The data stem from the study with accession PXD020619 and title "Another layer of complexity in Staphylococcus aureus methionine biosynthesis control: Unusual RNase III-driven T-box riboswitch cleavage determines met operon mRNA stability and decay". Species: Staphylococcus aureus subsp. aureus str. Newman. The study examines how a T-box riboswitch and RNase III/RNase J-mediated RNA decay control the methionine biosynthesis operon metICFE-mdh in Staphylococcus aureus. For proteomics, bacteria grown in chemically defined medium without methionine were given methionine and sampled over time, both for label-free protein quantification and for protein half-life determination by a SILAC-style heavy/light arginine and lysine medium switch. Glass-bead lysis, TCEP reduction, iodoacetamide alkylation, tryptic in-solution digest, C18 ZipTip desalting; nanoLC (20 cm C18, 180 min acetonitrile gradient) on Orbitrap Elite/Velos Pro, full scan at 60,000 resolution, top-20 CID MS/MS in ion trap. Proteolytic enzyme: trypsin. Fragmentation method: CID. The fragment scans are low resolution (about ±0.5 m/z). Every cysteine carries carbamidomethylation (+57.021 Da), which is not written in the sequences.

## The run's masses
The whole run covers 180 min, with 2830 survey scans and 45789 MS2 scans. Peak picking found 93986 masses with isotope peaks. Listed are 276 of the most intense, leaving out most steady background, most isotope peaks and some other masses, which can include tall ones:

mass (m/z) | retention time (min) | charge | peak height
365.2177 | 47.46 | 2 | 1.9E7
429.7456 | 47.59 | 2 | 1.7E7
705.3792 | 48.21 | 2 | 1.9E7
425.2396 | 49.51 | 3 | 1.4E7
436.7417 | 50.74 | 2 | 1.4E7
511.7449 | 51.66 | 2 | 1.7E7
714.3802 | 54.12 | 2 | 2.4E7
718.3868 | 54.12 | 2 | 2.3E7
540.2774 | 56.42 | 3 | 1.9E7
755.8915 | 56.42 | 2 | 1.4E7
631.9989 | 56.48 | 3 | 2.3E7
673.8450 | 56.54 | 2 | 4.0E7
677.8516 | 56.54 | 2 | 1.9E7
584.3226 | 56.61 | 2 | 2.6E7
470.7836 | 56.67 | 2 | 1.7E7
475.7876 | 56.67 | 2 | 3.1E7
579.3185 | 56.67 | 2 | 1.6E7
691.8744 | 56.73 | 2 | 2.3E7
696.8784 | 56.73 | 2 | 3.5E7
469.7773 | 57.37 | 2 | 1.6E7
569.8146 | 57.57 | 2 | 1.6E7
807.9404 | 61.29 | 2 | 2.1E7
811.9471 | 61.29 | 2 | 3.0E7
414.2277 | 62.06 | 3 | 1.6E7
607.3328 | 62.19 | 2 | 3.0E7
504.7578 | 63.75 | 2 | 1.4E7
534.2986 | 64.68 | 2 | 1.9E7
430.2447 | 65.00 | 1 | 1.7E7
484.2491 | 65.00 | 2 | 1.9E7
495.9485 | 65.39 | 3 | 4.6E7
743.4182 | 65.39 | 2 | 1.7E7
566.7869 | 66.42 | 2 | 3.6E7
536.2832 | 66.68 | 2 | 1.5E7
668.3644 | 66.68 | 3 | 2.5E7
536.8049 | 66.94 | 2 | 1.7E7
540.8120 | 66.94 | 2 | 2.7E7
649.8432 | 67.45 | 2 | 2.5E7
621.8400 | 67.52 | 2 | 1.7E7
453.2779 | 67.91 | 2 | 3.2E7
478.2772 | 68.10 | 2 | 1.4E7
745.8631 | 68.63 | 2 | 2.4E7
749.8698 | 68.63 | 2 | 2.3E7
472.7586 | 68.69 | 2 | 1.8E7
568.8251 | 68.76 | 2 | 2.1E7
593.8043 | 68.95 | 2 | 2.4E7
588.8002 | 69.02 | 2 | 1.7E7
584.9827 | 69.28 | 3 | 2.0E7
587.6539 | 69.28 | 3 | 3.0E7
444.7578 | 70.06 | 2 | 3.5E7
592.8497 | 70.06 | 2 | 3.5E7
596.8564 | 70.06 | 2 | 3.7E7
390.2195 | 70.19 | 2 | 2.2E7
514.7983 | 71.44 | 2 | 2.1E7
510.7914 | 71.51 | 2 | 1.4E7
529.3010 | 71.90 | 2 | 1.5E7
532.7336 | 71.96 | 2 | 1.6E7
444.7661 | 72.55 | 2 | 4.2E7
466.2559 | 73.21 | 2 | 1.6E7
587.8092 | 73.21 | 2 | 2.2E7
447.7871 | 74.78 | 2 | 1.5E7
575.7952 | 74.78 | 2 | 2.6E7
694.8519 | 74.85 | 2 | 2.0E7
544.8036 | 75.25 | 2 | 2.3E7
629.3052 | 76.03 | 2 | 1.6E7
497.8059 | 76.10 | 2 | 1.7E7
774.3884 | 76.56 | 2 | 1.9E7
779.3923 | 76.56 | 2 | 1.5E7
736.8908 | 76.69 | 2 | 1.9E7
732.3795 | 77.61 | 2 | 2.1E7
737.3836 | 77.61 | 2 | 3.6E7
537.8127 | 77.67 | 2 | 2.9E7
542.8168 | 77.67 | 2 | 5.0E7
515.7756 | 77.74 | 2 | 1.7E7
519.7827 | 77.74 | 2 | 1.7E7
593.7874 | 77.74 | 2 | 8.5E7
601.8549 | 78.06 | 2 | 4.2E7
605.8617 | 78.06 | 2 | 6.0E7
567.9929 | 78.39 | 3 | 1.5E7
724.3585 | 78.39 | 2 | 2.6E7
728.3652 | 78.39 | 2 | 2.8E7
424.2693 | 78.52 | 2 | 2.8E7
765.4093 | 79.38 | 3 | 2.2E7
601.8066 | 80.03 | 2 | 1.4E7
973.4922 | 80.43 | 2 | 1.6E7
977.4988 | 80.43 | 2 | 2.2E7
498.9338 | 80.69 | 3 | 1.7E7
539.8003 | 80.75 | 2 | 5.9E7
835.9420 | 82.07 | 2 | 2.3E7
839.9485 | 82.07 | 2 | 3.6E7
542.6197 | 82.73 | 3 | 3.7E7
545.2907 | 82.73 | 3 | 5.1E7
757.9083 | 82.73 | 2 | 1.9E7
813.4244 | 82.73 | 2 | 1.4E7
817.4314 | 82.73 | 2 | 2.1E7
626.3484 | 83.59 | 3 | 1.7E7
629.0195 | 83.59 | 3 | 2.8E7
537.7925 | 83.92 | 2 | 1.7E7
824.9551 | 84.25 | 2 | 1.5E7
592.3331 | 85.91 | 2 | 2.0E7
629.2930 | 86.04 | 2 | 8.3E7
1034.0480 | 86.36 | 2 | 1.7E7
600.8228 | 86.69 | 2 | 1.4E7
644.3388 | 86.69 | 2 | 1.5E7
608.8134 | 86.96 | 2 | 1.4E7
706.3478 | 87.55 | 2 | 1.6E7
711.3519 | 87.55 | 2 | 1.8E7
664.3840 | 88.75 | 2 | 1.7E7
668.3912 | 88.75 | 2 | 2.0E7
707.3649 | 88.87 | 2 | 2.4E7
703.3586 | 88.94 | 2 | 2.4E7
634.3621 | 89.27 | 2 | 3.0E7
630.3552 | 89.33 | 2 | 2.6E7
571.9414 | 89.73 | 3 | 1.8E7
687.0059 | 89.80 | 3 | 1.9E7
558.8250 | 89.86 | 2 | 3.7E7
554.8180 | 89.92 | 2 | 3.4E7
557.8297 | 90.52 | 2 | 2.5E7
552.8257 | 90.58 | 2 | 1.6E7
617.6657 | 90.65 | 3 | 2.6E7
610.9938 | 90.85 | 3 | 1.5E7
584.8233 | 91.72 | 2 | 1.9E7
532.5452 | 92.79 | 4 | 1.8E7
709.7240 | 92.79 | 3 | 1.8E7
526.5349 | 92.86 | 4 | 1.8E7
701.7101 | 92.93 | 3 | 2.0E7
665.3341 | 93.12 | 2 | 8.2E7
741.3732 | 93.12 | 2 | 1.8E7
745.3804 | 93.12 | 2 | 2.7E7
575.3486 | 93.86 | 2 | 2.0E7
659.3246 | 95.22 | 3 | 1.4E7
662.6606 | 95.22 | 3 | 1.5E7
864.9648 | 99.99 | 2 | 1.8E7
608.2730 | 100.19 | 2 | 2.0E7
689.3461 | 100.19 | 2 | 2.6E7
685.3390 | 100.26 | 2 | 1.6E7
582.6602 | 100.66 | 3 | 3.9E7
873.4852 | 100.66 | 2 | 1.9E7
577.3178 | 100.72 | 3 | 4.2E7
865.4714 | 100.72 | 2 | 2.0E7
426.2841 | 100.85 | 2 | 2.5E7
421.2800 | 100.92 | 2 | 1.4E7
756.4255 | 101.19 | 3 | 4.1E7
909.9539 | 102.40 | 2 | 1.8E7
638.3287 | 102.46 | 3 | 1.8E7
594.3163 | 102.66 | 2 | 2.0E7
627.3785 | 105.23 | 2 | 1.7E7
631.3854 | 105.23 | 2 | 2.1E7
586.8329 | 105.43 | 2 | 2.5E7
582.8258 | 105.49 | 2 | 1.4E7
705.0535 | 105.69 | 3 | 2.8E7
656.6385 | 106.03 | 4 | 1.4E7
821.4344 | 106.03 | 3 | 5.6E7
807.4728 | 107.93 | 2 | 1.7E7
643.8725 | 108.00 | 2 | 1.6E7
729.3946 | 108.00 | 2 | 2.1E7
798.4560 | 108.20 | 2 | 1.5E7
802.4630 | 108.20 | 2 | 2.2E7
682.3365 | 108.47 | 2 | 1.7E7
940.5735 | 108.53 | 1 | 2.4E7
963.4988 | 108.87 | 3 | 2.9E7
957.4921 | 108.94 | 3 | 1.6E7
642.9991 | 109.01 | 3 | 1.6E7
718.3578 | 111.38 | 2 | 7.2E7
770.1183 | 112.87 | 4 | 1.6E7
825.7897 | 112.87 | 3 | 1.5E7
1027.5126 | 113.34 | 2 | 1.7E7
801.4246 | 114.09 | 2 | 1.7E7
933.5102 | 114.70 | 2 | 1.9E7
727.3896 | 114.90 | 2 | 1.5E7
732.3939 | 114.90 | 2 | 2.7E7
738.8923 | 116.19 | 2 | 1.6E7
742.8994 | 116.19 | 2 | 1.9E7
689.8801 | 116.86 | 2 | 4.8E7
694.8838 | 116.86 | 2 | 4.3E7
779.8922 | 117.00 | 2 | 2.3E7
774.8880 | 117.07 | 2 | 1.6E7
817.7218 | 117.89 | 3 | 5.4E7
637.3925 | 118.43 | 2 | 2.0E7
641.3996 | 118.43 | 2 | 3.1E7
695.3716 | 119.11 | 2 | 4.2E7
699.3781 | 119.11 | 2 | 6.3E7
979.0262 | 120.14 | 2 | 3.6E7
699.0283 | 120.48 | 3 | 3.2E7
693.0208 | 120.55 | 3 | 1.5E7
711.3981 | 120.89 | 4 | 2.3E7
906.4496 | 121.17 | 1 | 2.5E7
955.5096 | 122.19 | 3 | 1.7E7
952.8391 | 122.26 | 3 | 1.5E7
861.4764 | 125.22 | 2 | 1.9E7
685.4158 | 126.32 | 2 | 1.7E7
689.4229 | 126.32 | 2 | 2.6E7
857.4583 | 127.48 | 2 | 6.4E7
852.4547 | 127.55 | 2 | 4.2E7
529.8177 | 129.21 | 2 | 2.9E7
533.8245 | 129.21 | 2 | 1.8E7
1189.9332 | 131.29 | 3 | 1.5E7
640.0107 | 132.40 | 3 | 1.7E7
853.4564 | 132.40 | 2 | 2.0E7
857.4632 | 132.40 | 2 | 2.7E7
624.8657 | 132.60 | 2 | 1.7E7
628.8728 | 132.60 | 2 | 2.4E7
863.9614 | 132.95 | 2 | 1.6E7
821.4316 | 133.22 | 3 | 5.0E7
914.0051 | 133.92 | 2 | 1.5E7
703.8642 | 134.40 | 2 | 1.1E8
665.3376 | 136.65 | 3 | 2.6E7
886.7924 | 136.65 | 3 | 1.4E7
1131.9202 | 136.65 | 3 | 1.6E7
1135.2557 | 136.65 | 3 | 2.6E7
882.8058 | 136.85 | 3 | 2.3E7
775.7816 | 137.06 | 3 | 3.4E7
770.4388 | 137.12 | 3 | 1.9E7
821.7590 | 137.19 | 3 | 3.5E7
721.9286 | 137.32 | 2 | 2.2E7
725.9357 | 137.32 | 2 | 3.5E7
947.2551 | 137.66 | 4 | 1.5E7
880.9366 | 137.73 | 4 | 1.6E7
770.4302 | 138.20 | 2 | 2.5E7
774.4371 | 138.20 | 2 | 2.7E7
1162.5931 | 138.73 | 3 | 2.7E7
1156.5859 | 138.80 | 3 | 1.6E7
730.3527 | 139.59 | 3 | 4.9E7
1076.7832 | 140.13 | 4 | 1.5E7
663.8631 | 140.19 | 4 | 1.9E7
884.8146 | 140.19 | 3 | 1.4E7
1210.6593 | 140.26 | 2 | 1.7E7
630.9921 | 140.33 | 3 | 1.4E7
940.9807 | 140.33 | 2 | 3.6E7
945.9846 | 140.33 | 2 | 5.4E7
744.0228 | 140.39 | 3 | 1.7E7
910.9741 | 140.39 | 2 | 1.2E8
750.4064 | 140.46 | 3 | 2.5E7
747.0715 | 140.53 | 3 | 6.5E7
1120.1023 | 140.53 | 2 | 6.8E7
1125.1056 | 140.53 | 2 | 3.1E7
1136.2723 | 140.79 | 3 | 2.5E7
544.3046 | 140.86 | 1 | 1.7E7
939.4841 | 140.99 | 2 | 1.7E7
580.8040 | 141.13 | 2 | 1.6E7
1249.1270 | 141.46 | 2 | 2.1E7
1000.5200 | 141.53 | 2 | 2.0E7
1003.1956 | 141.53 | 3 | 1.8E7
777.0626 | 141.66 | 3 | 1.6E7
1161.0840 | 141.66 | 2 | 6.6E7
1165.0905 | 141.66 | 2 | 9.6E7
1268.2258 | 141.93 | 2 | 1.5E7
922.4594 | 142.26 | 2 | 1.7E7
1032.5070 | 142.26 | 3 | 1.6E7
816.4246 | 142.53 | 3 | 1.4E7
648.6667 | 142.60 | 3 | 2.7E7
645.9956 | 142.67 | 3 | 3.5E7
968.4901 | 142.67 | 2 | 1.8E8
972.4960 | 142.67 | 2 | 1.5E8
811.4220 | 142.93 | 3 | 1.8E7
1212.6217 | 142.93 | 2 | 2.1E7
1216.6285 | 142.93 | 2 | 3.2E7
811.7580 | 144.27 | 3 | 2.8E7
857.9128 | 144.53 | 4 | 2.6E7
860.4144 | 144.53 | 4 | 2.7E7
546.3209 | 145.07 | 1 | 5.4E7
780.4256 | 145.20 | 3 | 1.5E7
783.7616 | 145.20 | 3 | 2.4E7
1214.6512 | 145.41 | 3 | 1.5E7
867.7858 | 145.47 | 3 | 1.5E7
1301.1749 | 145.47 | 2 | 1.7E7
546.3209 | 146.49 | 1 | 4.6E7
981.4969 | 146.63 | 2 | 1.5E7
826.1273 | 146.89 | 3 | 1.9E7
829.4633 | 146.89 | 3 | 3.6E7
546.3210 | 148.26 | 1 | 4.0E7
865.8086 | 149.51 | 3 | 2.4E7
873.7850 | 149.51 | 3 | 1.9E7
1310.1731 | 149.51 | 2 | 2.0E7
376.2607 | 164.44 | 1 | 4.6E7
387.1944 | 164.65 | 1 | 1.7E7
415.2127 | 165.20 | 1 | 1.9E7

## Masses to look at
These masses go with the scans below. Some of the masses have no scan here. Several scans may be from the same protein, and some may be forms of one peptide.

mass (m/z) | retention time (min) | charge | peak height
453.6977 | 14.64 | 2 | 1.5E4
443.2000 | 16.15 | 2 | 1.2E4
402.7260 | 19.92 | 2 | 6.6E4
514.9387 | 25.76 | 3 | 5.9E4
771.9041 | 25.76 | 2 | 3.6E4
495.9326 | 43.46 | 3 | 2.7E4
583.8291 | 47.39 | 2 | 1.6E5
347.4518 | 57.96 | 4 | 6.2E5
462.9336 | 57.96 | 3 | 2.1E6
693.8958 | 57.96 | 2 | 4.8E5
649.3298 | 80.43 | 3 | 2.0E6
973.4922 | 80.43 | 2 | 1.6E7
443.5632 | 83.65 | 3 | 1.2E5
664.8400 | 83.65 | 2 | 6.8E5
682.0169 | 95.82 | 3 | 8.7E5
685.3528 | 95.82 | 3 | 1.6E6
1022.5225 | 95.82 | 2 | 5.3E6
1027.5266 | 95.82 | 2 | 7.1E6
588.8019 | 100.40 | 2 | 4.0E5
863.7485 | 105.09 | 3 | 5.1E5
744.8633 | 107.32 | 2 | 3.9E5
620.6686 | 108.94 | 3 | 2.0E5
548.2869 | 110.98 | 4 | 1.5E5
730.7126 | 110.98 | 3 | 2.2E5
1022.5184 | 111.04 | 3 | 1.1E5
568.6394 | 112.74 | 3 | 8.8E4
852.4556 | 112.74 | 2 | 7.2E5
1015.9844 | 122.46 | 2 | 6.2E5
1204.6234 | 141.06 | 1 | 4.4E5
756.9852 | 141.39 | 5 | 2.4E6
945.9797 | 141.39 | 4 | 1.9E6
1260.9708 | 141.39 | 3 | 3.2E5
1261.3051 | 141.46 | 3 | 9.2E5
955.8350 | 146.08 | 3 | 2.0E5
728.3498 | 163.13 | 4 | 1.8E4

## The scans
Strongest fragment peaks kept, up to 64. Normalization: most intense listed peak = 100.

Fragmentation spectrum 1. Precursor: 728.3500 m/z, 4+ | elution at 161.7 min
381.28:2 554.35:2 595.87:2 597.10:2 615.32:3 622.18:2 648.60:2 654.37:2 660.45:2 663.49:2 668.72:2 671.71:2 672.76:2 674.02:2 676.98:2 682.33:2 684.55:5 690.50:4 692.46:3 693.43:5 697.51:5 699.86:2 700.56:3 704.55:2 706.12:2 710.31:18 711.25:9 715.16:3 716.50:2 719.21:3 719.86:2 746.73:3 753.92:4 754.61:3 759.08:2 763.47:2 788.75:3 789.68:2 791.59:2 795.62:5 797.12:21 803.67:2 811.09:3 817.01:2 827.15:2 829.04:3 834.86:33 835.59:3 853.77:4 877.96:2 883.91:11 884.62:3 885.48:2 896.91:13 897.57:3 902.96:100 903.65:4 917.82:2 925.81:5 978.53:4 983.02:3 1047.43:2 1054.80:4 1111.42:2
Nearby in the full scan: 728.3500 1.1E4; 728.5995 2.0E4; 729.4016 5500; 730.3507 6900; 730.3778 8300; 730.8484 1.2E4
Proposed sequence: GFGFIER(+10.01)EDGSDVFVHFSAIAEDGYK(+8.01)
Conf.: secure
Protein: Cold shock protein CspA (cspC, A0A0H3K7M2)
Fragment matches: b13²⁺ (710.31), y21³⁺ (797.12), y22³⁺ (834.86), y23³⁺ (883.91), y16²⁺ (896.91), y24³⁺ (902.96), y18²⁺ (983.02)

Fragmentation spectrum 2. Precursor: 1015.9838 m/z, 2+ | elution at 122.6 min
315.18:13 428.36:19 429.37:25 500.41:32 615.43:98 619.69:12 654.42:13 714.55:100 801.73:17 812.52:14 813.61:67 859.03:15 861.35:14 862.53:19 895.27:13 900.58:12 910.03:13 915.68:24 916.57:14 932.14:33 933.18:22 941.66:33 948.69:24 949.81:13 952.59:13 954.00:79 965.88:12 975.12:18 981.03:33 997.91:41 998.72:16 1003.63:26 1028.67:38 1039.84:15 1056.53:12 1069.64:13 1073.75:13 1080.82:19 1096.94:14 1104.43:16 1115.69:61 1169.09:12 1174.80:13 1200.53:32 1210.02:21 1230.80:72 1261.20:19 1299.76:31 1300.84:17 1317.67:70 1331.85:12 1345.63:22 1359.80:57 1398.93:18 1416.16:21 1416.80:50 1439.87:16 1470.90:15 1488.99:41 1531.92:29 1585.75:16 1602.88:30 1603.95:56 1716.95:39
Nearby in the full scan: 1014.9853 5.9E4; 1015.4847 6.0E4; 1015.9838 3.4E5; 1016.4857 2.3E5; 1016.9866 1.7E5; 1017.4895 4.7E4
Proposed sequence: NSIIDEEDSSQVVDAMLR(+10.01)
Conf.: secure
Protein: Protein translocase subunit SecA 1 (secA1, A6QF62)
Fragment matches: b3 (315.18), b4 (428.36), y3 (429.37), y4 (500.41), y5 (615.43), b6-H2O (654.42), y6 (714.55), y7 (813.61), y15²⁺ (859.03), y16²⁺ (915.68), b8 (916.57), y8 (941.66), b9 (1003.63), y9 (1028.67), y10 (1115.69), y11 (1230.80), b12-H2O (1299.76), b12-H2O iso1 (1300.84), b12 (1317.67), y12 (1359.80), b13 (1416.80), y13-H2O (1470.90), y13 (1488.99), b14 (1531.92), b15 (1602.88), y14 (1603.95), y15 (1716.95)

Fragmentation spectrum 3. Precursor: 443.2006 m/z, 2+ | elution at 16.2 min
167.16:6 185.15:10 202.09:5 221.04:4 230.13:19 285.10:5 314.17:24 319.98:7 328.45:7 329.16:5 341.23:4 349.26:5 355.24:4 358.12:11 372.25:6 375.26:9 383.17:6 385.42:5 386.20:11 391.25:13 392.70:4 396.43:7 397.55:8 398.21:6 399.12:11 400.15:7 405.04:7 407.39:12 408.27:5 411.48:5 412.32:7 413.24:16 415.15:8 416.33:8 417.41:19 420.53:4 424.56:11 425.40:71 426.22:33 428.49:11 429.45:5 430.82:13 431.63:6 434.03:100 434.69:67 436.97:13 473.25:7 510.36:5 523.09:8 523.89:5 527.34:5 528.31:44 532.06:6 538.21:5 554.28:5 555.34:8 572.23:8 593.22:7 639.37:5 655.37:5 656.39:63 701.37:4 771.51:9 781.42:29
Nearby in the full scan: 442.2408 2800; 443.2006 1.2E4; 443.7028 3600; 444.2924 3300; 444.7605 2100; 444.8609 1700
Proposed sequence: NDQDVER(+10.01)
Conf.: secure
Protein: Esterase-like protein (NWMN_2251, A0A0H3KA53)
Fragment matches: y1-H2O (167.16), y1 (185.15), a2 (202.09), b2 (230.13), y2 (314.17), b3-NH3 (341.23), b3 (358.12), y6²⁺ (386.20), y3 (413.24), precursor-H2O²⁺ (434.03), b4 (473.25), y4-H2O (510.36), y4 (528.31), b5-H2O (554.28), b5 (572.23), y5-NH3 (639.37), y5 (656.39), b6 (701.37), y6 (771.51)

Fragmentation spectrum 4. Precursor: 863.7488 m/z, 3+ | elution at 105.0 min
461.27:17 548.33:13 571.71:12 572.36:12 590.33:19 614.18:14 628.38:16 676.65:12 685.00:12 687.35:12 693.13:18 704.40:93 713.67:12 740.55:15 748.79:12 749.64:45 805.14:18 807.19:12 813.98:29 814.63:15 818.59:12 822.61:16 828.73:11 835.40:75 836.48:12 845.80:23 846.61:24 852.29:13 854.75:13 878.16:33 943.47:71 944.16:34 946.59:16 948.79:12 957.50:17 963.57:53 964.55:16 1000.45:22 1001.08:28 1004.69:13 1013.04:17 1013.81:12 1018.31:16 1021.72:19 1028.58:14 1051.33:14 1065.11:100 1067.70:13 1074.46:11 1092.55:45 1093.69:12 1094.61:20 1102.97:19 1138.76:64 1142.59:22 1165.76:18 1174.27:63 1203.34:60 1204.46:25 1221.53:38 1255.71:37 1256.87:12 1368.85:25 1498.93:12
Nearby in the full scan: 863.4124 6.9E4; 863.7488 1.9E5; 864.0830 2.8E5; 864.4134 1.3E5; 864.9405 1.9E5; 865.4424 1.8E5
Proposed sequence: IEAAYQSQK(+8.01)DILEEQMNEFER(+10.01)
Conf.: secure
Protein: Protein translocase subunit SecA 1 (secA1, A6QF62)
Fragment matches: y3 (461.27), b5 (548.33), b10²⁺ (571.71), y4 (590.33), b11²⁺ (628.38), b12²⁺ (685.00), y5-NH3 (687.35), y5 (704.40), b13-H2O²⁺ (740.55), b13²⁺ (749.64), b14-H2O²⁺ (805.14), b14²⁺ (813.98), y6 (835.40), y6 iso1 (836.48), b15²⁺ (878.16), b16²⁺ (943.47), y15²⁺ (957.50), y7 (963.57), y7 iso1 (964.55), b17²⁺ (1000.45), y16²⁺ (1021.72), b18²⁺ (1065.11), y8 (1092.55), y8 iso1 (1093.69), y17²⁺ (1102.97), y18²⁺ or b19²⁺ (1138.76), b10 (1142.59), y19²⁺ (1174.27), b20²⁺ (1203.34), y9 (1221.53), b11 (1255.71), b11 iso1 (1256.87), b12 (1368.85)

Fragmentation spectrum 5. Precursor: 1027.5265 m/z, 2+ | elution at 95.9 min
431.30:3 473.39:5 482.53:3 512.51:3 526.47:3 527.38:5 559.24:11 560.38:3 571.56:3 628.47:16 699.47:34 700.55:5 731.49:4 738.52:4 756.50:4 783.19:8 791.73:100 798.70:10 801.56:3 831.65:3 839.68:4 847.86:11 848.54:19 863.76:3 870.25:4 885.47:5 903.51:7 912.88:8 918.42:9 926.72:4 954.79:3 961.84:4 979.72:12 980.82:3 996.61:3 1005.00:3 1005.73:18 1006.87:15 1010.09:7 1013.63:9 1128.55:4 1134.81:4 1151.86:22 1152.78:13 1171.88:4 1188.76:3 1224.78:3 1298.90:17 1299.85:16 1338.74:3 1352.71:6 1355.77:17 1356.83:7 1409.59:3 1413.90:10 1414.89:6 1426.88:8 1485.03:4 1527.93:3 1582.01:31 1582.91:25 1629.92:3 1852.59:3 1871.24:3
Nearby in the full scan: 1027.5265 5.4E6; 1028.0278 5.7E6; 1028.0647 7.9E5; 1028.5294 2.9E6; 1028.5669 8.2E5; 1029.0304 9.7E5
Proposed sequence: TEELPADFQPQVATTQLR(+10.01)
Conf.: secure
Protein: Putative universal stress protein SAV1710 (SAV1710, Q99TF3)
Fragment matches: b4 (473.39), y9²⁺ (512.51), y4 (527.38), y5 (628.47), y6 (699.47), y6 iso1 (700.55), b7-H2O (738.52), b7 (756.50), y14²⁺ (791.73), y7 (798.70), b8-H2O (885.47), b8 (903.51), y16²⁺ (912.88), y8 (926.72), y9-H2O (1005.73), y9-H2O iso1 (1006.87), b9-H2O (1013.63), b10 (1128.55), y10-NH3 (1134.81), y10 (1151.86), y10 iso1 (1152.78), y11 (1298.90), y11 iso1 (1299.85), b12-NH3 (1338.74), b12 (1355.77), b12 iso1 (1356.83), y12 (1413.90), y12 iso1 (1414.89), b13 (1426.88), y13 (1485.03), b14 (1527.93), y14 (1582.01), y14 iso1 (1582.91)

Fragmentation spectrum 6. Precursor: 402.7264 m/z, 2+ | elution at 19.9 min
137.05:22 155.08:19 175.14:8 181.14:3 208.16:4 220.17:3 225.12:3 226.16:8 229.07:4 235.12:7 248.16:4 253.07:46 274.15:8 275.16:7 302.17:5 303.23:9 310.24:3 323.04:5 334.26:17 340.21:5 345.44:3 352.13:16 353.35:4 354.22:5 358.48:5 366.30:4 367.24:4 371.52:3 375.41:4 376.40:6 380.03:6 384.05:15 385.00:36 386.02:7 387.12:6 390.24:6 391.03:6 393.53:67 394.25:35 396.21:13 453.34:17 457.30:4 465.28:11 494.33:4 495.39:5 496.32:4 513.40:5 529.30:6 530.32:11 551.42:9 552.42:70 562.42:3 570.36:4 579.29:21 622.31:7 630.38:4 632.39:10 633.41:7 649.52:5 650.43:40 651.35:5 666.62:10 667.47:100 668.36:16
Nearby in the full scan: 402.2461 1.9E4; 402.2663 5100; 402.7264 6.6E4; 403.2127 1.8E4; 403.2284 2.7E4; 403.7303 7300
Proposed sequence: HDVLNAK(+8.01)
Conf.: secure
Protein: Protein translocase subunit SecA 1 (secA1, A6QF62)
Fragment matches: y1-H2O (137.05), y1 (155.08), y2-H2O (208.16), a2 (225.12), y2 (226.16), b2-H2O (235.12), b2 (253.07), b3-H2O or y6²⁺ (334.26), y3 (340.21), b3 (352.13), precursor-H2O²⁺ (393.53), y4 (453.34), b4 (465.28), y5 (552.42), b5 (579.29), b6-H2O (632.39), b6 (650.43), b6 iso1 (651.35), y6 (667.47), y6 iso1 (668.36)

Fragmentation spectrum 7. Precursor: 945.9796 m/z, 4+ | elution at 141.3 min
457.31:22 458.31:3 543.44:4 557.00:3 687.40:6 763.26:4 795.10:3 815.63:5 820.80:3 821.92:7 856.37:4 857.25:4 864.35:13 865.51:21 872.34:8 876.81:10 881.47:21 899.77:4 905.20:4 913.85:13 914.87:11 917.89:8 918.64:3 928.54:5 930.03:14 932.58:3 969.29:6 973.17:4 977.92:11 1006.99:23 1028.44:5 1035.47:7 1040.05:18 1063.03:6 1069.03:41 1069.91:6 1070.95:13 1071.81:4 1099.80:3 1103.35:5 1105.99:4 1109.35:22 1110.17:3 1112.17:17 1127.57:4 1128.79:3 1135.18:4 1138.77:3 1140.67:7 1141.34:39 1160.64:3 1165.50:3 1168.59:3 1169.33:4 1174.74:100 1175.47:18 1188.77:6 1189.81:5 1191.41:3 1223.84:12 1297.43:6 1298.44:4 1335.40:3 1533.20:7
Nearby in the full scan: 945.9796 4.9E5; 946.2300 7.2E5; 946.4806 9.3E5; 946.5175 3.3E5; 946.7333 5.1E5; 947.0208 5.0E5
Proposed sequence: LFTSESVTEGHPDKIADQVSDAILDAILKDDPNAR
Conf.: secure
Protein: S-adenosylmethionine synthase (metK, A6QHX0)
Fragment matches: y4 (457.31), y4 iso1 (458.31), y10²⁺ (557.00), y6 (687.40), y7 (815.63), y16²⁺ (864.35), b8 (865.51), y17²⁺ (913.85), y8 (928.54), y26³⁺ (930.03), y18²⁺ (977.92), y28³⁺ (1006.99), y30³⁺ (1069.03), y20²⁺ or b30³⁺ (1070.95), b31³⁺ (1109.35), b32³⁺ (1141.34), y33³⁺ (1174.74), b11 (1188.77), b11 iso1 (1189.81), y22²⁺ (1191.41), y24²⁺ (1297.43), b25²⁺ (1335.40)

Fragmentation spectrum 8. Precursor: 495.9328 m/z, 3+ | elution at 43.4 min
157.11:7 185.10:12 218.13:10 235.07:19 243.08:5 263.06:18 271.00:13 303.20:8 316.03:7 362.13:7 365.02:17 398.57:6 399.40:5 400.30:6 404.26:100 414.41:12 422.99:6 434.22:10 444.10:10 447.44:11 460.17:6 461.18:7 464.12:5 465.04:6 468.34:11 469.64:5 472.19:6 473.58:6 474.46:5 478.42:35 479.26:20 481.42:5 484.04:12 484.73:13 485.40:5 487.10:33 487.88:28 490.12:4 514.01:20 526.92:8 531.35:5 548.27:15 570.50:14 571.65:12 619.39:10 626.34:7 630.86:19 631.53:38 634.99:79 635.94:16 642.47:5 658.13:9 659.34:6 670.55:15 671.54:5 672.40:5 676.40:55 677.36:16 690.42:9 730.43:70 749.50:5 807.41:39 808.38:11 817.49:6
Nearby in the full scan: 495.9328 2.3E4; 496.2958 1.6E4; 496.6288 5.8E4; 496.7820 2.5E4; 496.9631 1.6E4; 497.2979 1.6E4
Proposed sequence: RFSEGLHQAIEAK
Conf.: secure
Protein: Protein translocase subunit SecA 1 (secA1, A6QF62)
Fragment matches: y2 (218.13), b7²⁺ (414.41), y12³⁺ (444.10), y4 (460.17), b8²⁺ (478.42), y9²⁺ (484.04), b9²⁺ (514.01), y5 (531.35), y10²⁺ (548.27), b10²⁺ (570.50), b11²⁺ (634.99), b12²⁺ (670.55), b6 (690.42)

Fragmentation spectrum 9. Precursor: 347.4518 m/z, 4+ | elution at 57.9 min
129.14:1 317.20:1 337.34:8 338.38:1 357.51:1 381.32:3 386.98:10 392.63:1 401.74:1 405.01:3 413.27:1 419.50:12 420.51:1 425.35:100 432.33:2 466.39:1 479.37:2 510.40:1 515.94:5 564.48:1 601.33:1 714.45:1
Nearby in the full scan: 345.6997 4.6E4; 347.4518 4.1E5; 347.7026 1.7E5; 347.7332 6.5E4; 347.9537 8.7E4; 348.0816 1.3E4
Proposed sequence: LDKVEELKDAVK
Conf.: secure
Protein: S-adenosylmethionine synthase (metK, A6QHX0)
Fragment matches: y6²⁺ (337.34), y10³⁺ (386.98), y11-H2O³⁺ (419.50), y11³⁺ (425.35), y9²⁺ (515.94)

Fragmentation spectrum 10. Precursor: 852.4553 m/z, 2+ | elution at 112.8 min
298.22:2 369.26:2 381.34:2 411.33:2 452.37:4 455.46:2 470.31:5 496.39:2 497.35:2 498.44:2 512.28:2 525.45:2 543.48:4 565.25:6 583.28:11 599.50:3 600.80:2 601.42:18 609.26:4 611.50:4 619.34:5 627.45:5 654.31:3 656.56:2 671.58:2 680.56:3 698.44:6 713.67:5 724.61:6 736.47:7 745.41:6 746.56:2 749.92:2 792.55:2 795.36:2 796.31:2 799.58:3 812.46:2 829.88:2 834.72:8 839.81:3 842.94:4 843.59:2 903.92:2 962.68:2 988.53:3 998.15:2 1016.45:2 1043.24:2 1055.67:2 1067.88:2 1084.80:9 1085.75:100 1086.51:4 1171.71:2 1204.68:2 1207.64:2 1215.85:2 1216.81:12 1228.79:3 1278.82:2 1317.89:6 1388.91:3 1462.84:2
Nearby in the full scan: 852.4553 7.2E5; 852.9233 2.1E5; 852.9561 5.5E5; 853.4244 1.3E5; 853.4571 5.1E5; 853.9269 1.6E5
Proposed sequence: TLTATMPTYLNALAGR(+10.01)
Conf.: secure
Protein: Protein translocase subunit SecA 1 (secA1, A6QF62)
Fragment matches: b4-H2O (369.26), b5-H2O (470.31), y10²⁺ (543.48), b6-H2O (601.42), y6 (611.50), b6 (619.34), b7-H2O (698.44), y7 (724.61), b8-H2O (799.58), precursor-H2O²⁺ (843.59), b9-H2O (962.68), y10 (1085.75), y11 (1216.81), b12 (1278.82), y12 (1317.89), y13 (1388.91)

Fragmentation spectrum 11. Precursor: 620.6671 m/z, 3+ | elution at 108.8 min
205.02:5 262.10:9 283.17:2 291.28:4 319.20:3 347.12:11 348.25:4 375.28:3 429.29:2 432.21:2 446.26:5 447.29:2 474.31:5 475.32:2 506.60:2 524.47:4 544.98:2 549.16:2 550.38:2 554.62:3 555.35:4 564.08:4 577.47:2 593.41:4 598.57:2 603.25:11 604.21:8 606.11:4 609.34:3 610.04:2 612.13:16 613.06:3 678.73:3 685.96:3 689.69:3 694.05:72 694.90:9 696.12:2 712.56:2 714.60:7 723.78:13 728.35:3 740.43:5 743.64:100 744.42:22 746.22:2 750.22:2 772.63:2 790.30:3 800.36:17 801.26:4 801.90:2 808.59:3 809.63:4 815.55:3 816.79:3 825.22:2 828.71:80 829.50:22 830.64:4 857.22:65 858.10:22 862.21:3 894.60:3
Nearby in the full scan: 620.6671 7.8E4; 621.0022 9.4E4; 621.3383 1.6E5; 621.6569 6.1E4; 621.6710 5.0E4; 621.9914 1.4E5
Proposed sequence: FGGLVYDTLGFNAVDK(+8.01)K(+8.01)
Conf.: secure
Protein: Ferrichrome ABC transporter lipoprotein (NWMN_0705, A0A0H3KF36)
Fragment matches: b2 (205.02), b3 (262.10), y2 (291.28), a4 (347.12), b4 (375.28), b5 (474.31), b5 iso1 (475.32), y11-H2O²⁺ (603.25), y11²⁺ (612.13), y12²⁺ (694.05), y13²⁺ (743.64), y14²⁺ (800.36), y15²⁺ (828.71), y16²⁺ (857.22), y8 (894.60)

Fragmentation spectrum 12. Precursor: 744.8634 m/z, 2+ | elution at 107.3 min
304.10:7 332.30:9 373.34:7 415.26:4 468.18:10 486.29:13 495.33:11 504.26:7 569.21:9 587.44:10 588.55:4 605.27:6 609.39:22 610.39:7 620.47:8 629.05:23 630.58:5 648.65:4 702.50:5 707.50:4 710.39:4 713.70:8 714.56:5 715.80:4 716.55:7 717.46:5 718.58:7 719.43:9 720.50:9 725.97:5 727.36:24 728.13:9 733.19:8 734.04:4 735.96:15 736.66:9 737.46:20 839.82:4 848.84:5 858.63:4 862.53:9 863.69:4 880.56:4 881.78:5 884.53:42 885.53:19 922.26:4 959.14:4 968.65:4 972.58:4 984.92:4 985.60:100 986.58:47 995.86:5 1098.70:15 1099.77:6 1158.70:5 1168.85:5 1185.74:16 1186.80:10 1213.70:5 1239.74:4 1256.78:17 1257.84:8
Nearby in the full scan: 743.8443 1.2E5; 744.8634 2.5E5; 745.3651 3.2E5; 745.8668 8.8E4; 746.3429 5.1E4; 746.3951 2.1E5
Proposed sequence: TMASITFQNYFR(+10.01)
Conf.: secure
Protein: Protein translocase subunit SecA 1 (secA1, A6QF62)
Fragment matches: b3 (304.10), y2 (332.30), b4-H2O (373.34), b5-H2O (486.29), y3 (495.33), b5 (504.26), b6-H2O (587.44), b6-H2O iso1 (588.55), b6 (605.27), y4 (609.39), y4 iso1 (610.39), y10²⁺ (629.05), y5-H2O (719.43), y5-NH3 (720.50), precursor-H2O²⁺ (735.96), y5 (737.46), b8-H2O (862.53), b8-H2O iso1 (863.69), b8 (880.56), y6 (884.53), y6 iso1 (885.53), y7 (985.60), y7 iso1 (986.58), y8 (1098.70), y8 iso1 (1099.77), y9 (1185.74), y9 iso1 (1186.80), y10-NH3 (1239.74), y10 (1256.78), y10 iso1 (1257.84)

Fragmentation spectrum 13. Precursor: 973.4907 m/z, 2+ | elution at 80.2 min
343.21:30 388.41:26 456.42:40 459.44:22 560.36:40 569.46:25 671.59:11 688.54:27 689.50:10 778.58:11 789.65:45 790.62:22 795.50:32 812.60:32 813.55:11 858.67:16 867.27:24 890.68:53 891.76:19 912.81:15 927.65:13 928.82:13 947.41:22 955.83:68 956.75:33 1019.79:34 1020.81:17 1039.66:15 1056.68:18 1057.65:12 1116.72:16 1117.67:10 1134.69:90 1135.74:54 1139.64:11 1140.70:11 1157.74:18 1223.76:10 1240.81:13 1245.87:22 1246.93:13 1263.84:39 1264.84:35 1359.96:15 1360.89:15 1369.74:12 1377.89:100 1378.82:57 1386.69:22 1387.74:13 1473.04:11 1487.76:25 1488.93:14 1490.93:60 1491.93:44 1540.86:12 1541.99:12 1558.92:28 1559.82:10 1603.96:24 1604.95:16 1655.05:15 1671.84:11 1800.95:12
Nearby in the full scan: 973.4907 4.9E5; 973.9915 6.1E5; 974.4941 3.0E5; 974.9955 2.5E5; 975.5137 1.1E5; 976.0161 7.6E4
Proposed sequence: NVEILNEDETTQTALQK
Conf.: secure
Protein: Large ribosomal subunit protein bL17 (rplQ, A6QJ65)
Fragment matches: b3 (343.21), y3 (388.41), b4 (456.42), y4 (459.44), y5 (560.36), b5 (569.46), y6-NH3 (671.59), y6 (688.54), y7 (789.65), y7 iso1 (790.62), b7-NH3 (795.50), b7 (812.60), b7 iso1 (813.55), y15²⁺ (867.27), y8 (890.68), y8 iso1 (891.76), b8 (927.65), y9 (1019.79), y9 iso1 (1020.81), b9-NH3 (1039.66), b9 (1056.68), b9 iso1 (1057.65), y10-H2O (1116.72), y10 (1134.69), y10 iso1 (1135.74), b10-H2O (1139.64), b10-NH3 (1140.70), b10 (1157.74), b11-H2O (1240.81), y11 (1263.84), y11 iso1 (1264.84), b12-NH3 (1369.74), y12 (1377.89), y12 iso1 (1378.82), b12 (1386.69), b12 iso1 (1387.74), b13 (1487.76), b13 iso1 (1488.93), y13 (1490.93), y13 iso1 (1491.93), b14-H2O (1540.86), b14 (1558.92), b14 iso1 (1559.82), y14 (1603.96), y14 iso1 (1604.95), b15 (1671.84)

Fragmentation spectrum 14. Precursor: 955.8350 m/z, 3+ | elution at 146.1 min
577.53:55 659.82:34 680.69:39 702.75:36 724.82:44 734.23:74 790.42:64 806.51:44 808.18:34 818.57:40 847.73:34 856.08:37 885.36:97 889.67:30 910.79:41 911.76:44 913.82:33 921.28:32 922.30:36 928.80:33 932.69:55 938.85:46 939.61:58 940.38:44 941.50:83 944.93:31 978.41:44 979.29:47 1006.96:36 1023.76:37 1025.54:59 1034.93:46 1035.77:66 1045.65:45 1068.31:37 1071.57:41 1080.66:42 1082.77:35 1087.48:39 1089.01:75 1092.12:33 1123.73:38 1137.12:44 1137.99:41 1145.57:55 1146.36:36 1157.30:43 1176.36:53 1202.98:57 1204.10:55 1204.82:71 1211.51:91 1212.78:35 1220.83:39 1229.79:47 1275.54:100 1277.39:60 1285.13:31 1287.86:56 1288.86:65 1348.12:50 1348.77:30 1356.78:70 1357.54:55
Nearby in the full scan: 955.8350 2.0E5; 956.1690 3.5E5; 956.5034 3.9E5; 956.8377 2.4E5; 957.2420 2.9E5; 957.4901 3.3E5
Proposed sequence: LATTHPANTIMSNIINQINQIMQYK(+8.01)
Conf.: uncertain
Protein: Probable nitronate monooxygenase (NWMN_0792, A6QFD2) (or a close relative), if the peptide is right
Fragment matches: y4 (577.53), b8 (806.51), y6 (818.57), y7 (932.69), y8 (1045.65), b20²⁺ (1089.01), b21²⁺ (1145.57), y10 (1287.86)

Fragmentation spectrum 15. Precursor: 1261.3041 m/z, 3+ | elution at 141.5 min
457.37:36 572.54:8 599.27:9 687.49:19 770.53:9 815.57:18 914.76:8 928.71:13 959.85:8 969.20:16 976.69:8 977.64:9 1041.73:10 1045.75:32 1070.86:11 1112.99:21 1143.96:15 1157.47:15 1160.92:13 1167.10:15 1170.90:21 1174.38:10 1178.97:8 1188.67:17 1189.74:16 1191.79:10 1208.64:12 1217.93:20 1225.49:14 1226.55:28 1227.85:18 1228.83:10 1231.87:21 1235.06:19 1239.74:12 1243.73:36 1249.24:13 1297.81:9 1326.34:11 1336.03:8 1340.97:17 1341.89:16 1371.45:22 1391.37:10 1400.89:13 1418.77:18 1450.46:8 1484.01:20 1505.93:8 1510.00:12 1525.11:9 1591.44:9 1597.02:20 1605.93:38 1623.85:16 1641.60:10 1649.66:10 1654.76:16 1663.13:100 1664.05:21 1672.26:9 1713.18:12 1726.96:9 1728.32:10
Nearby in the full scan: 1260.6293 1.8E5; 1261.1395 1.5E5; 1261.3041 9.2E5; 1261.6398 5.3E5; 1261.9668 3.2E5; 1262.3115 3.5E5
Proposed sequence: LFTSESVTEGHPDKIADQVSDAILDAILKDDPNAR selected as M+1
Conf.: uncertain
Also possible: LFTSESVTEGHPDKIADQ(+0.98)VSDAILDAILKDDPNAR (uncertain)
Protein: S-adenosylmethionine synthase (metK, A6QHX0), if the peptide is right
Fragment matches for the first candidate: y4 (457.37), y5 (572.54), y6 (687.49), y7 (815.57), b17²⁺ (914.76), y8 (928.71), b9-H2O (976.69), y18²⁺ (977.64), y9 (1041.73), y20²⁺ (1070.86), b11 (1188.67), b11 iso1 (1189.74), y11 (1227.85), y11 iso1 (1228.83), b25-H2O²⁺ (1326.34), y12 (1340.97), y12 iso1 (1341.89), b13 (1400.89), b28²⁺ (1484.01), y14 (1525.11), b31²⁺ (1663.13), y16 (1726.96)

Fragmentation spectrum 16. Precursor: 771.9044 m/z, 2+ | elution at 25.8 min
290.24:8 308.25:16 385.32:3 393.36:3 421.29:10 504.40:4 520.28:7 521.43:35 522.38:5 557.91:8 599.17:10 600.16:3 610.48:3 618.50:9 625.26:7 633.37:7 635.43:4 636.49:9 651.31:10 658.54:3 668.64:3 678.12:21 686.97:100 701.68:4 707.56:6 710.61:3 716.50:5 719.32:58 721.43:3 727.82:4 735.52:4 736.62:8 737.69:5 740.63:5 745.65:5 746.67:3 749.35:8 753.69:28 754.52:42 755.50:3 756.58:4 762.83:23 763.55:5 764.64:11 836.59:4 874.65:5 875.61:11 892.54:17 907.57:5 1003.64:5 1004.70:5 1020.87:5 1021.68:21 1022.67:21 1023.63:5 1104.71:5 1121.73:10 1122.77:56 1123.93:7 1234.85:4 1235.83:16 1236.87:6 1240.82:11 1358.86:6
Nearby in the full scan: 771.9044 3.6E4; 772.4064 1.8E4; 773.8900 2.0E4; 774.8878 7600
Proposed sequence: AVHLTEQGADK(+8.01)AER(+10.01)
Conf.: secure
Protein: Protein translocase subunit SecA 1 (secA1, A6QF62)
Fragment matches: b3-H2O (290.24), b3 (308.25), y3 (385.32), a4 (393.36), b4 (421.29), y4 (521.43), y5-H2O or y11²⁺ (618.50), b6-H2O (633.37), y5 (636.49), b6 (651.31), y12-H2O²⁺ (678.12), y12²⁺ (686.97), y6 (707.56), y13²⁺ (736.62), precursor-H2O²⁺ (762.83), y7 (764.64), b8 (836.59), y8-H2O (874.65), y8-NH3 (875.61), y8 (892.54), b9 (907.57), y9-H2O (1003.64), y9 (1021.68), b10 (1022.67), b10 iso1 (1023.63), y10-H2O (1104.71), y10 (1122.77), y10 iso1 (1123.93), y11 (1235.83), y11 iso1 (1236.87), b13 (1358.86)

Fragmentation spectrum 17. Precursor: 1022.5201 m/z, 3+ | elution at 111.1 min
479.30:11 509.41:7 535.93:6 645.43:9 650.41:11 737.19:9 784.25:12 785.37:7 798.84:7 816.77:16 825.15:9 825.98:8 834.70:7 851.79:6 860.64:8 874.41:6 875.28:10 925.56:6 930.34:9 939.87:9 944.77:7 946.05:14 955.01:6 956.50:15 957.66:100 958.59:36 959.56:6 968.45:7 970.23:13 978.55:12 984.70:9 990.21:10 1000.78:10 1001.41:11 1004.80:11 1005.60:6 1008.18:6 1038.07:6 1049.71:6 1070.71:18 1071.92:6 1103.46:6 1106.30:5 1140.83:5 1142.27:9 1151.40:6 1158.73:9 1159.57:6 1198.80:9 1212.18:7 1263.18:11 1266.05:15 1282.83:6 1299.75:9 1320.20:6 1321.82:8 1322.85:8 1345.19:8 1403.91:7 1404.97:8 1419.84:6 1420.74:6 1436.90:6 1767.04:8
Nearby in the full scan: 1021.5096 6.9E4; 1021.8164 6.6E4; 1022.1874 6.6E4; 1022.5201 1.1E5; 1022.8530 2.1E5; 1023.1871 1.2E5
Proposed sequence: TEEEEFR(+10.01)NIYNMTVTQIPTNK(+8.01)PVQR(+10.01)
Conf.: secure
Protein: Protein translocase subunit SecA 1 (secA1, A6QF62)
Fragment matches: y8²⁺ (479.30), y4 (509.41), y9²⁺ (535.93), y5 (645.43), y11²⁺ (650.41), b12²⁺ (784.25), b13²⁺ (834.70), y7 (860.64), b15-H2O²⁺ (925.56), y8 (957.66), y8 iso1 (958.59), y9 (1070.71), y19-H2O²⁺ (1142.27), y19²⁺ (1151.40), b9 (1158.73), b9 iso1 (1159.57), y10 (1198.80), y11-NH3 (1282.83), y11 (1299.75)

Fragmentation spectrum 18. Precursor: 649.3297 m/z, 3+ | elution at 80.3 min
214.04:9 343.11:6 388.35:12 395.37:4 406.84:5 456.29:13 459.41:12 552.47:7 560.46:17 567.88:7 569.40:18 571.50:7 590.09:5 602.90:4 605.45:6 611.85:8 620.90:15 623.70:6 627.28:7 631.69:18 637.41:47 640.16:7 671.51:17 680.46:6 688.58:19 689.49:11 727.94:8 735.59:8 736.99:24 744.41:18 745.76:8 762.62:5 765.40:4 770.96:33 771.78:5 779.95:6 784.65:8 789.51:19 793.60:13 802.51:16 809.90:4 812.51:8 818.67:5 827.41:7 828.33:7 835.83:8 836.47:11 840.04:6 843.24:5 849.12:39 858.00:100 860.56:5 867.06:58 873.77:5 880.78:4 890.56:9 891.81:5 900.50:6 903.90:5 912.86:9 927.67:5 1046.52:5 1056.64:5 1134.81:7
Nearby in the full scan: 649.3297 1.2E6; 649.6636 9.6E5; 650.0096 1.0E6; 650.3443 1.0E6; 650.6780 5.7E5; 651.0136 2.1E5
The same neutral mass as scan 13, in a different charge state and at about the same time. Shared peaks include that scan's b9, y3, y4, y5, y6, y7, y8 and y15²⁺.
Proposed sequence: NVEILNEDETTQTALQK
Conf.: secure
Protein: Large ribosomal subunit protein bL17 (rplQ, A6QJ65)
Fragment matches: b2 (214.04), b3 (343.11), y3 (388.35), y7²⁺ (395.37), b4 (456.29), y4 (459.41), y5 (560.46), y10²⁺ (567.88), b5 (569.40), b11-H2O²⁺ (620.90), y6-NH3 (671.51), y6 (688.58), b13-H2O²⁺ (735.59), y13-H2O²⁺ (736.99), b13²⁺ (744.41), y13²⁺ (745.76), b14-H2O²⁺ (770.96), b14²⁺ (779.95), y7 (789.51), y14-H2O²⁺ (793.60), y14²⁺ (802.51), b7 (812.51), b15²⁺ (836.47), y15-H2O²⁺ (858.00), y15²⁺ (867.06), y8 (890.56), b16²⁺ (900.50), b9 (1056.64)

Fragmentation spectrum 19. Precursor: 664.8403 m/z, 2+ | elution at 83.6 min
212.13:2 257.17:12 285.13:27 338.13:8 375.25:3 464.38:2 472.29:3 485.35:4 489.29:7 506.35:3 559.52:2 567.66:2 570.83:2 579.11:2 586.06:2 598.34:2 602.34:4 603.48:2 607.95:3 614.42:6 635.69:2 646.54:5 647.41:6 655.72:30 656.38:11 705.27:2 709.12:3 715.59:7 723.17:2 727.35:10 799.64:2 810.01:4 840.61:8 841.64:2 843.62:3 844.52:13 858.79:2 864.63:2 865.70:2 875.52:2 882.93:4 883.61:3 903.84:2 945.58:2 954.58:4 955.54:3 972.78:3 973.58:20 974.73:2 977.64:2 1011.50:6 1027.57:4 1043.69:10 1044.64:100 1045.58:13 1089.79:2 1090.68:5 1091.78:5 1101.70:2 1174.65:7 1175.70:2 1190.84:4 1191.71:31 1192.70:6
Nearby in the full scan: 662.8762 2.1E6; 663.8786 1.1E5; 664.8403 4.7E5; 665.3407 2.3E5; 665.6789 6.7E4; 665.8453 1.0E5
Proposed sequence: HFAEELLNGYK(+8.01)
Conf.: secure
Protein: Putative universal stress protein SAV1710 (SAV1710, Q99TF3)
Fragment matches: a2 (257.17), b2 (285.13), b3-H2O (338.13), y3 (375.25), y4-NH3 (472.29), b4 (485.35), y4 (489.29), y5 (602.34), y5 iso1 (603.48), b5 (614.42), precursor-H2O²⁺ (655.72), y6 (715.59), b6 (727.35), b7 (840.61), b7 iso1 (841.64), y7 (844.52), b8 (954.58), y8 (973.58), y8 iso1 (974.73), b9 (1011.50), y9-NH3 (1027.57), y9 (1044.64), y9 iso1 (1045.58), y10 (1191.71), y10 iso1 (1192.70)

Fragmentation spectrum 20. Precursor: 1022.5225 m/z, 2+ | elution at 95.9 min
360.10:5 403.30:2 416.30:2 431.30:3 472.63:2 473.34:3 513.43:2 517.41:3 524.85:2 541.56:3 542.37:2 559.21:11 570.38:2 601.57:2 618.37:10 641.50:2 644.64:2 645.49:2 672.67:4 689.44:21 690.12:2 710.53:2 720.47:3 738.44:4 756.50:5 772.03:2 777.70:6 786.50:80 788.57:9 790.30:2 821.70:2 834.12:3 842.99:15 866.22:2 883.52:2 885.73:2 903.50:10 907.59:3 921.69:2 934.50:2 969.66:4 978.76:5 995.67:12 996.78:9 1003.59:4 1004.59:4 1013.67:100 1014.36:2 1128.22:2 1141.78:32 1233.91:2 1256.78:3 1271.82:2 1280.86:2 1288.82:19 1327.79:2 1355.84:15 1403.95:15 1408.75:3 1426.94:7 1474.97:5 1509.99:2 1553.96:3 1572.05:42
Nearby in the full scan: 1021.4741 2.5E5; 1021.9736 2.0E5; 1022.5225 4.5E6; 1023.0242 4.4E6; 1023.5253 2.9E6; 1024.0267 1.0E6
Relative to scan 5, the neutral mass is about 10.01 Da lighter. Shared peaks include scan 5's b4, b7, b8, b12 and b13. Shifted by that mass: that scan's y4 to 517.41, y5 to 618.37, y6 to 689.44, y7 to 788.57, y10 to 1141.78.
Proposed sequence: TEELPADFQPQVATTQLR
Conf.: secure
Protein: Putative universal stress protein SAV1710 (SAV1710, Q99TF3)
Fragment matches: b3 (360.10), b4 (473.34), y4 (517.41), y5-NH3 (601.57), y5 (618.37), b6 (641.50), y6 (689.44), b7-H2O (738.44), b7 (756.50), y14²⁺ (786.50), y7 (788.57), y15²⁺ (842.99), b8 (903.50), y16²⁺ (907.59), y9-H2O (995.67), y9-H2O iso1 (996.78), a9 (1003.59), y10 (1141.78), b11 (1256.78), y11 (1288.82), b12 (1355.84), y12 (1403.95), b13-H2O (1408.75), b13 (1426.94), y13 (1474.97), y14-H2O (1553.96), y14 (1572.05)

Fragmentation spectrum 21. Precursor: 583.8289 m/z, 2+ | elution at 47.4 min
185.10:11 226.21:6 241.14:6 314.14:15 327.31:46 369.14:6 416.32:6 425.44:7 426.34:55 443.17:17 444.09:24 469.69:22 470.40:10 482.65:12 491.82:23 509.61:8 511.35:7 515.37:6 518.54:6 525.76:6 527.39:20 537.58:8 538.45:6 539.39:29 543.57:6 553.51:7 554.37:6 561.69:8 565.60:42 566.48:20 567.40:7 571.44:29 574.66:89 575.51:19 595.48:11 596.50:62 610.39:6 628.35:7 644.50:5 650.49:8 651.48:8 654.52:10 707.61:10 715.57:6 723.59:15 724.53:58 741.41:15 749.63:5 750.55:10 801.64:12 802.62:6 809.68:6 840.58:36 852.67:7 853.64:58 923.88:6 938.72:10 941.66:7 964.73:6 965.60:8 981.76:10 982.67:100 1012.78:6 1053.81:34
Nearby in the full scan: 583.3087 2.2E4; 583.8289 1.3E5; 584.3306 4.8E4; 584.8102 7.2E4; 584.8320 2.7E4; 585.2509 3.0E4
Proposed sequence: IAEEQGLVTAK(+8.01)
Conf.: secure
Protein: tRNA-specific 2-thiouridylase MnmA (mnmA, A6QHG3)
Fragment matches: b2 (185.10), y2 (226.21), b3 (314.14), y3 (327.31), b4-H2O (425.44), y4 (426.34), b4 (443.17), y9²⁺ (491.82), y10²⁺ (527.39), y5 (539.39), b5-H2O (553.51), b5 (571.44), precursor-H2O²⁺ (574.66), y6 (596.50), b6-H2O (610.39), b6 (628.35), b7-H2O (723.59), y7 (724.53), b7 (741.41), b8 (840.58), y8 (853.64), b9 (941.66), y9-H2O (964.73), y9-NH3 (965.60), y9 (982.67), b10 (1012.78), y10 (1053.81)

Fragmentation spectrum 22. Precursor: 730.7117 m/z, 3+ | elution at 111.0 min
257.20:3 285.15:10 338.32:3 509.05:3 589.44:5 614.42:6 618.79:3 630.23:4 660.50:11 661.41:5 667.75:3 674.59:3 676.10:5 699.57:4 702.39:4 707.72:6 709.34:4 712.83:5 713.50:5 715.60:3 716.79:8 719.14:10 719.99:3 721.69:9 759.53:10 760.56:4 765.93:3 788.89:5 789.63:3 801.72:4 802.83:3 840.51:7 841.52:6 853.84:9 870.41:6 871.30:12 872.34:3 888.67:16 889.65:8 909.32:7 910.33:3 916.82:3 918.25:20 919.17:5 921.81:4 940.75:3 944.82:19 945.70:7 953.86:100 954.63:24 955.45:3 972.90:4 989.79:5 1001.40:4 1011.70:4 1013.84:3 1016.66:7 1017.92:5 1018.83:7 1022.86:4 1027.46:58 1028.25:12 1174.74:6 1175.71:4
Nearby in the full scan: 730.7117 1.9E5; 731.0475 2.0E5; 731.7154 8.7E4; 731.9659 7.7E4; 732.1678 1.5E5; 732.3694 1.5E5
Against scan 19, the neutral mass is about 861.45 Da heavier. Shared peaks include scan 19's b2, b5, b7 and b9.
Proposed sequence: HFAEELLNGYKEVATNAGVK
Conf.: secure
Protein: Putative universal stress protein SAV1710 (SAV1710, Q99TF3)
Fragment matches: a2 (257.20), b2 (285.15), b3-H2O (338.32), y10²⁺ (509.05), y6 (589.44), b5 (614.42), y7 (660.50), y7 iso1 (661.41), y8 (759.53), y8 iso1 (760.56), b14²⁺ (801.72), b7 (840.51), y16²⁺ (853.84), y9 (888.67), y9 iso1 (889.65), y17²⁺ (918.25), b17²⁺ or y18-H2O²⁺ (944.82), y18²⁺ (953.86), b9 (1011.70), y10 (1016.66), y19²⁺ (1027.46), b10 (1174.74), b10 iso1 (1175.71)

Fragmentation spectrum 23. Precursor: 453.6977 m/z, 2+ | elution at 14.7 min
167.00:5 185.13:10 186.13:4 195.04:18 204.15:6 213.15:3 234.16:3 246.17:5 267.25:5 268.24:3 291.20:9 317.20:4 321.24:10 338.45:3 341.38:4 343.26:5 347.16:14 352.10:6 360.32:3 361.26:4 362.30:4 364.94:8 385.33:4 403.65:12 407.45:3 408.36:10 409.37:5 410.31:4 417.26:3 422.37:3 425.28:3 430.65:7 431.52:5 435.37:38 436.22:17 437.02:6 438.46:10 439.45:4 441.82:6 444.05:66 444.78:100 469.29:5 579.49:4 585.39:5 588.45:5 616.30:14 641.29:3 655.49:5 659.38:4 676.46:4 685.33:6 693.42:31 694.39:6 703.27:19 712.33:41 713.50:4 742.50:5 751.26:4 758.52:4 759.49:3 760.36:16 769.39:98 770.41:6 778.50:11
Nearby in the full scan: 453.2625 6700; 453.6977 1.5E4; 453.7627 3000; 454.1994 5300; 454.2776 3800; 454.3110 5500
Proposed sequence: HGGGCFSGK
Conf.: secure
Protein: S-adenosylmethionine synthase (metK, A6QHX0)
Fragment matches: b2 (195.04), y2 (204.15), b3-H2O (234.16), y3 (291.20), y4 (438.46), y4 iso1 (439.45), precursor-H2O²⁺ (444.78), b5 (469.29), b6 (616.30), b7-H2O (685.33), b7 (703.27), y7 (712.33), y7 iso1 (713.50), b8 (760.36), y8 (769.39), y8 iso1 (770.41)

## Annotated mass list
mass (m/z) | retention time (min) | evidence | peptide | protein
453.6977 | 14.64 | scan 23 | HGGGCFSGK | metK
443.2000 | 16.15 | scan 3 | NDQDVER(+10.01) | Esterase-like protein (A0A0H3KA53)
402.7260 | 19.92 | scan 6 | HDVLNAK(+8.01) | secA1
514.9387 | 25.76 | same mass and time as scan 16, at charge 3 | AVHLTEQGADK(+8.01)AER(+10.01) | secA1
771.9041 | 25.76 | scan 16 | AVHLTEQGADK(+8.01)AER(+10.01) | secA1
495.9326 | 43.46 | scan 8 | RFSEGLHQAIEAK | secA1
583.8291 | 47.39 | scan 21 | IAEEQGLVTAK(+8.01) | mnmA
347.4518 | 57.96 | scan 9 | LDKVEELKDAVK | metK
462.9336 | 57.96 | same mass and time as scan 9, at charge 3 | LDKVEELKDAVK | metK
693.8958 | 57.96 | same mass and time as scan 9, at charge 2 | LDKVEELKDAVK | metK
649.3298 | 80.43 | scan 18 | NVEILNEDETTQTALQK | rplQ
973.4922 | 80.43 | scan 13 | NVEILNEDETTQTALQK | rplQ
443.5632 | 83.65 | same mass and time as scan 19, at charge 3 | HFAEELLNGYK(+8.01) | SAV1710
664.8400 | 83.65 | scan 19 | HFAEELLNGYK(+8.01) | SAV1710
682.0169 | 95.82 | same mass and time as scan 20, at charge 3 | TEELPADFQPQVATTQLR | SAV1710
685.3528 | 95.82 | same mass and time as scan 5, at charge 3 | TEELPADFQPQVATTQLR(+10.01) | SAV1710
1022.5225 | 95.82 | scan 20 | TEELPADFQPQVATTQLR | SAV1710
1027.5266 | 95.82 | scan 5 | TEELPADFQPQVATTQLR(+10.01) | SAV1710
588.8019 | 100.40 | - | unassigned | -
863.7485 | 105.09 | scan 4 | IEAAYQSQK(+8.01)DILEEQMNEFER(+10.01) | secA1
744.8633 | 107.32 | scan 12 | TMASITFQNYFR(+10.01) | secA1
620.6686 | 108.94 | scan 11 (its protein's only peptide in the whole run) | FGGLVYDTLGFNAVDK(+8.01)K(+8.01) | Ferrichrome ABC transporter lipoprotein (A0A0H3KF36) (rests on one peptide)
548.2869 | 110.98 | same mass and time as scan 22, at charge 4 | HFAEELLNGYKEVATNAGVK | SAV1710
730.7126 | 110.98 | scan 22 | HFAEELLNGYKEVATNAGVK | SAV1710
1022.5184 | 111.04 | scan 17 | TEEEEFR(+10.01)NIYNMTVTQIPTNK(+8.01)PVQR(+10.01) | secA1
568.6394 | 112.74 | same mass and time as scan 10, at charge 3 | TLTATMPTYLNALAGR(+10.01) | secA1
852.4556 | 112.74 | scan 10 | TLTATMPTYLNALAGR(+10.01) | secA1
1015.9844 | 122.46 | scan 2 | NSIIDEEDSSQVVDAMLR(+10.01) | secA1
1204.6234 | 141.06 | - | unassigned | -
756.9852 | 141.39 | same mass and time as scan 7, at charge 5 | LFTSESVTEGHPDKIADQVSDAILDAILKDDPNAR | metK
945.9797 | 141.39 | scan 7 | LFTSESVTEGHPDKIADQVSDAILDAILKDDPNAR | metK
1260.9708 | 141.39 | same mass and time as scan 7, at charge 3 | LFTSESVTEGHPDKIADQVSDAILDAILKDDPNAR | metK
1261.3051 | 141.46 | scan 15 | LFTSESVTEGHPDKIADQVSDAILDAILKDDPNAR selected as M+1 (only a guess) | metK, if the peptide is right
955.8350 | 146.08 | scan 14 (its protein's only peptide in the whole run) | LATTHPANTIMSNIINQINQIMQYK(+8.01) (uncertain) | NWMN_0792 (or a close relative), if the peptide is right (rests on one peptide)
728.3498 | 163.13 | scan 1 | GFGFIER(+10.01)EDGSDVFVHFSAIAEDGYK(+8.01) | cspC

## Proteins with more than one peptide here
- Scans 2, 4, 6, 8, 10, 12, 16 and 17: 8 peptides of Protein translocase subunit SecA 1 (secA1, A6QF62). These scans cover residues 113-128, 264-277, 334-346, 357-368, 382-406, 462-468, 621-638 and 696-716 of its 843 residues.
- Scans 5, 19, 20 and 22: 3 peptides of Putative universal stress protein SAV1710 (SAV1710, Q99TF3). These scans cover residues 62-81 and 144-161 of its 166 residues.
- Scans 7, 9 and 23: 3 peptides of S-adenosylmethionine synthase (metK, A6QHX0). These scans cover residues 7-41, 271-279 and 386-397 of its 397 residues. Scan 15 may belong here too.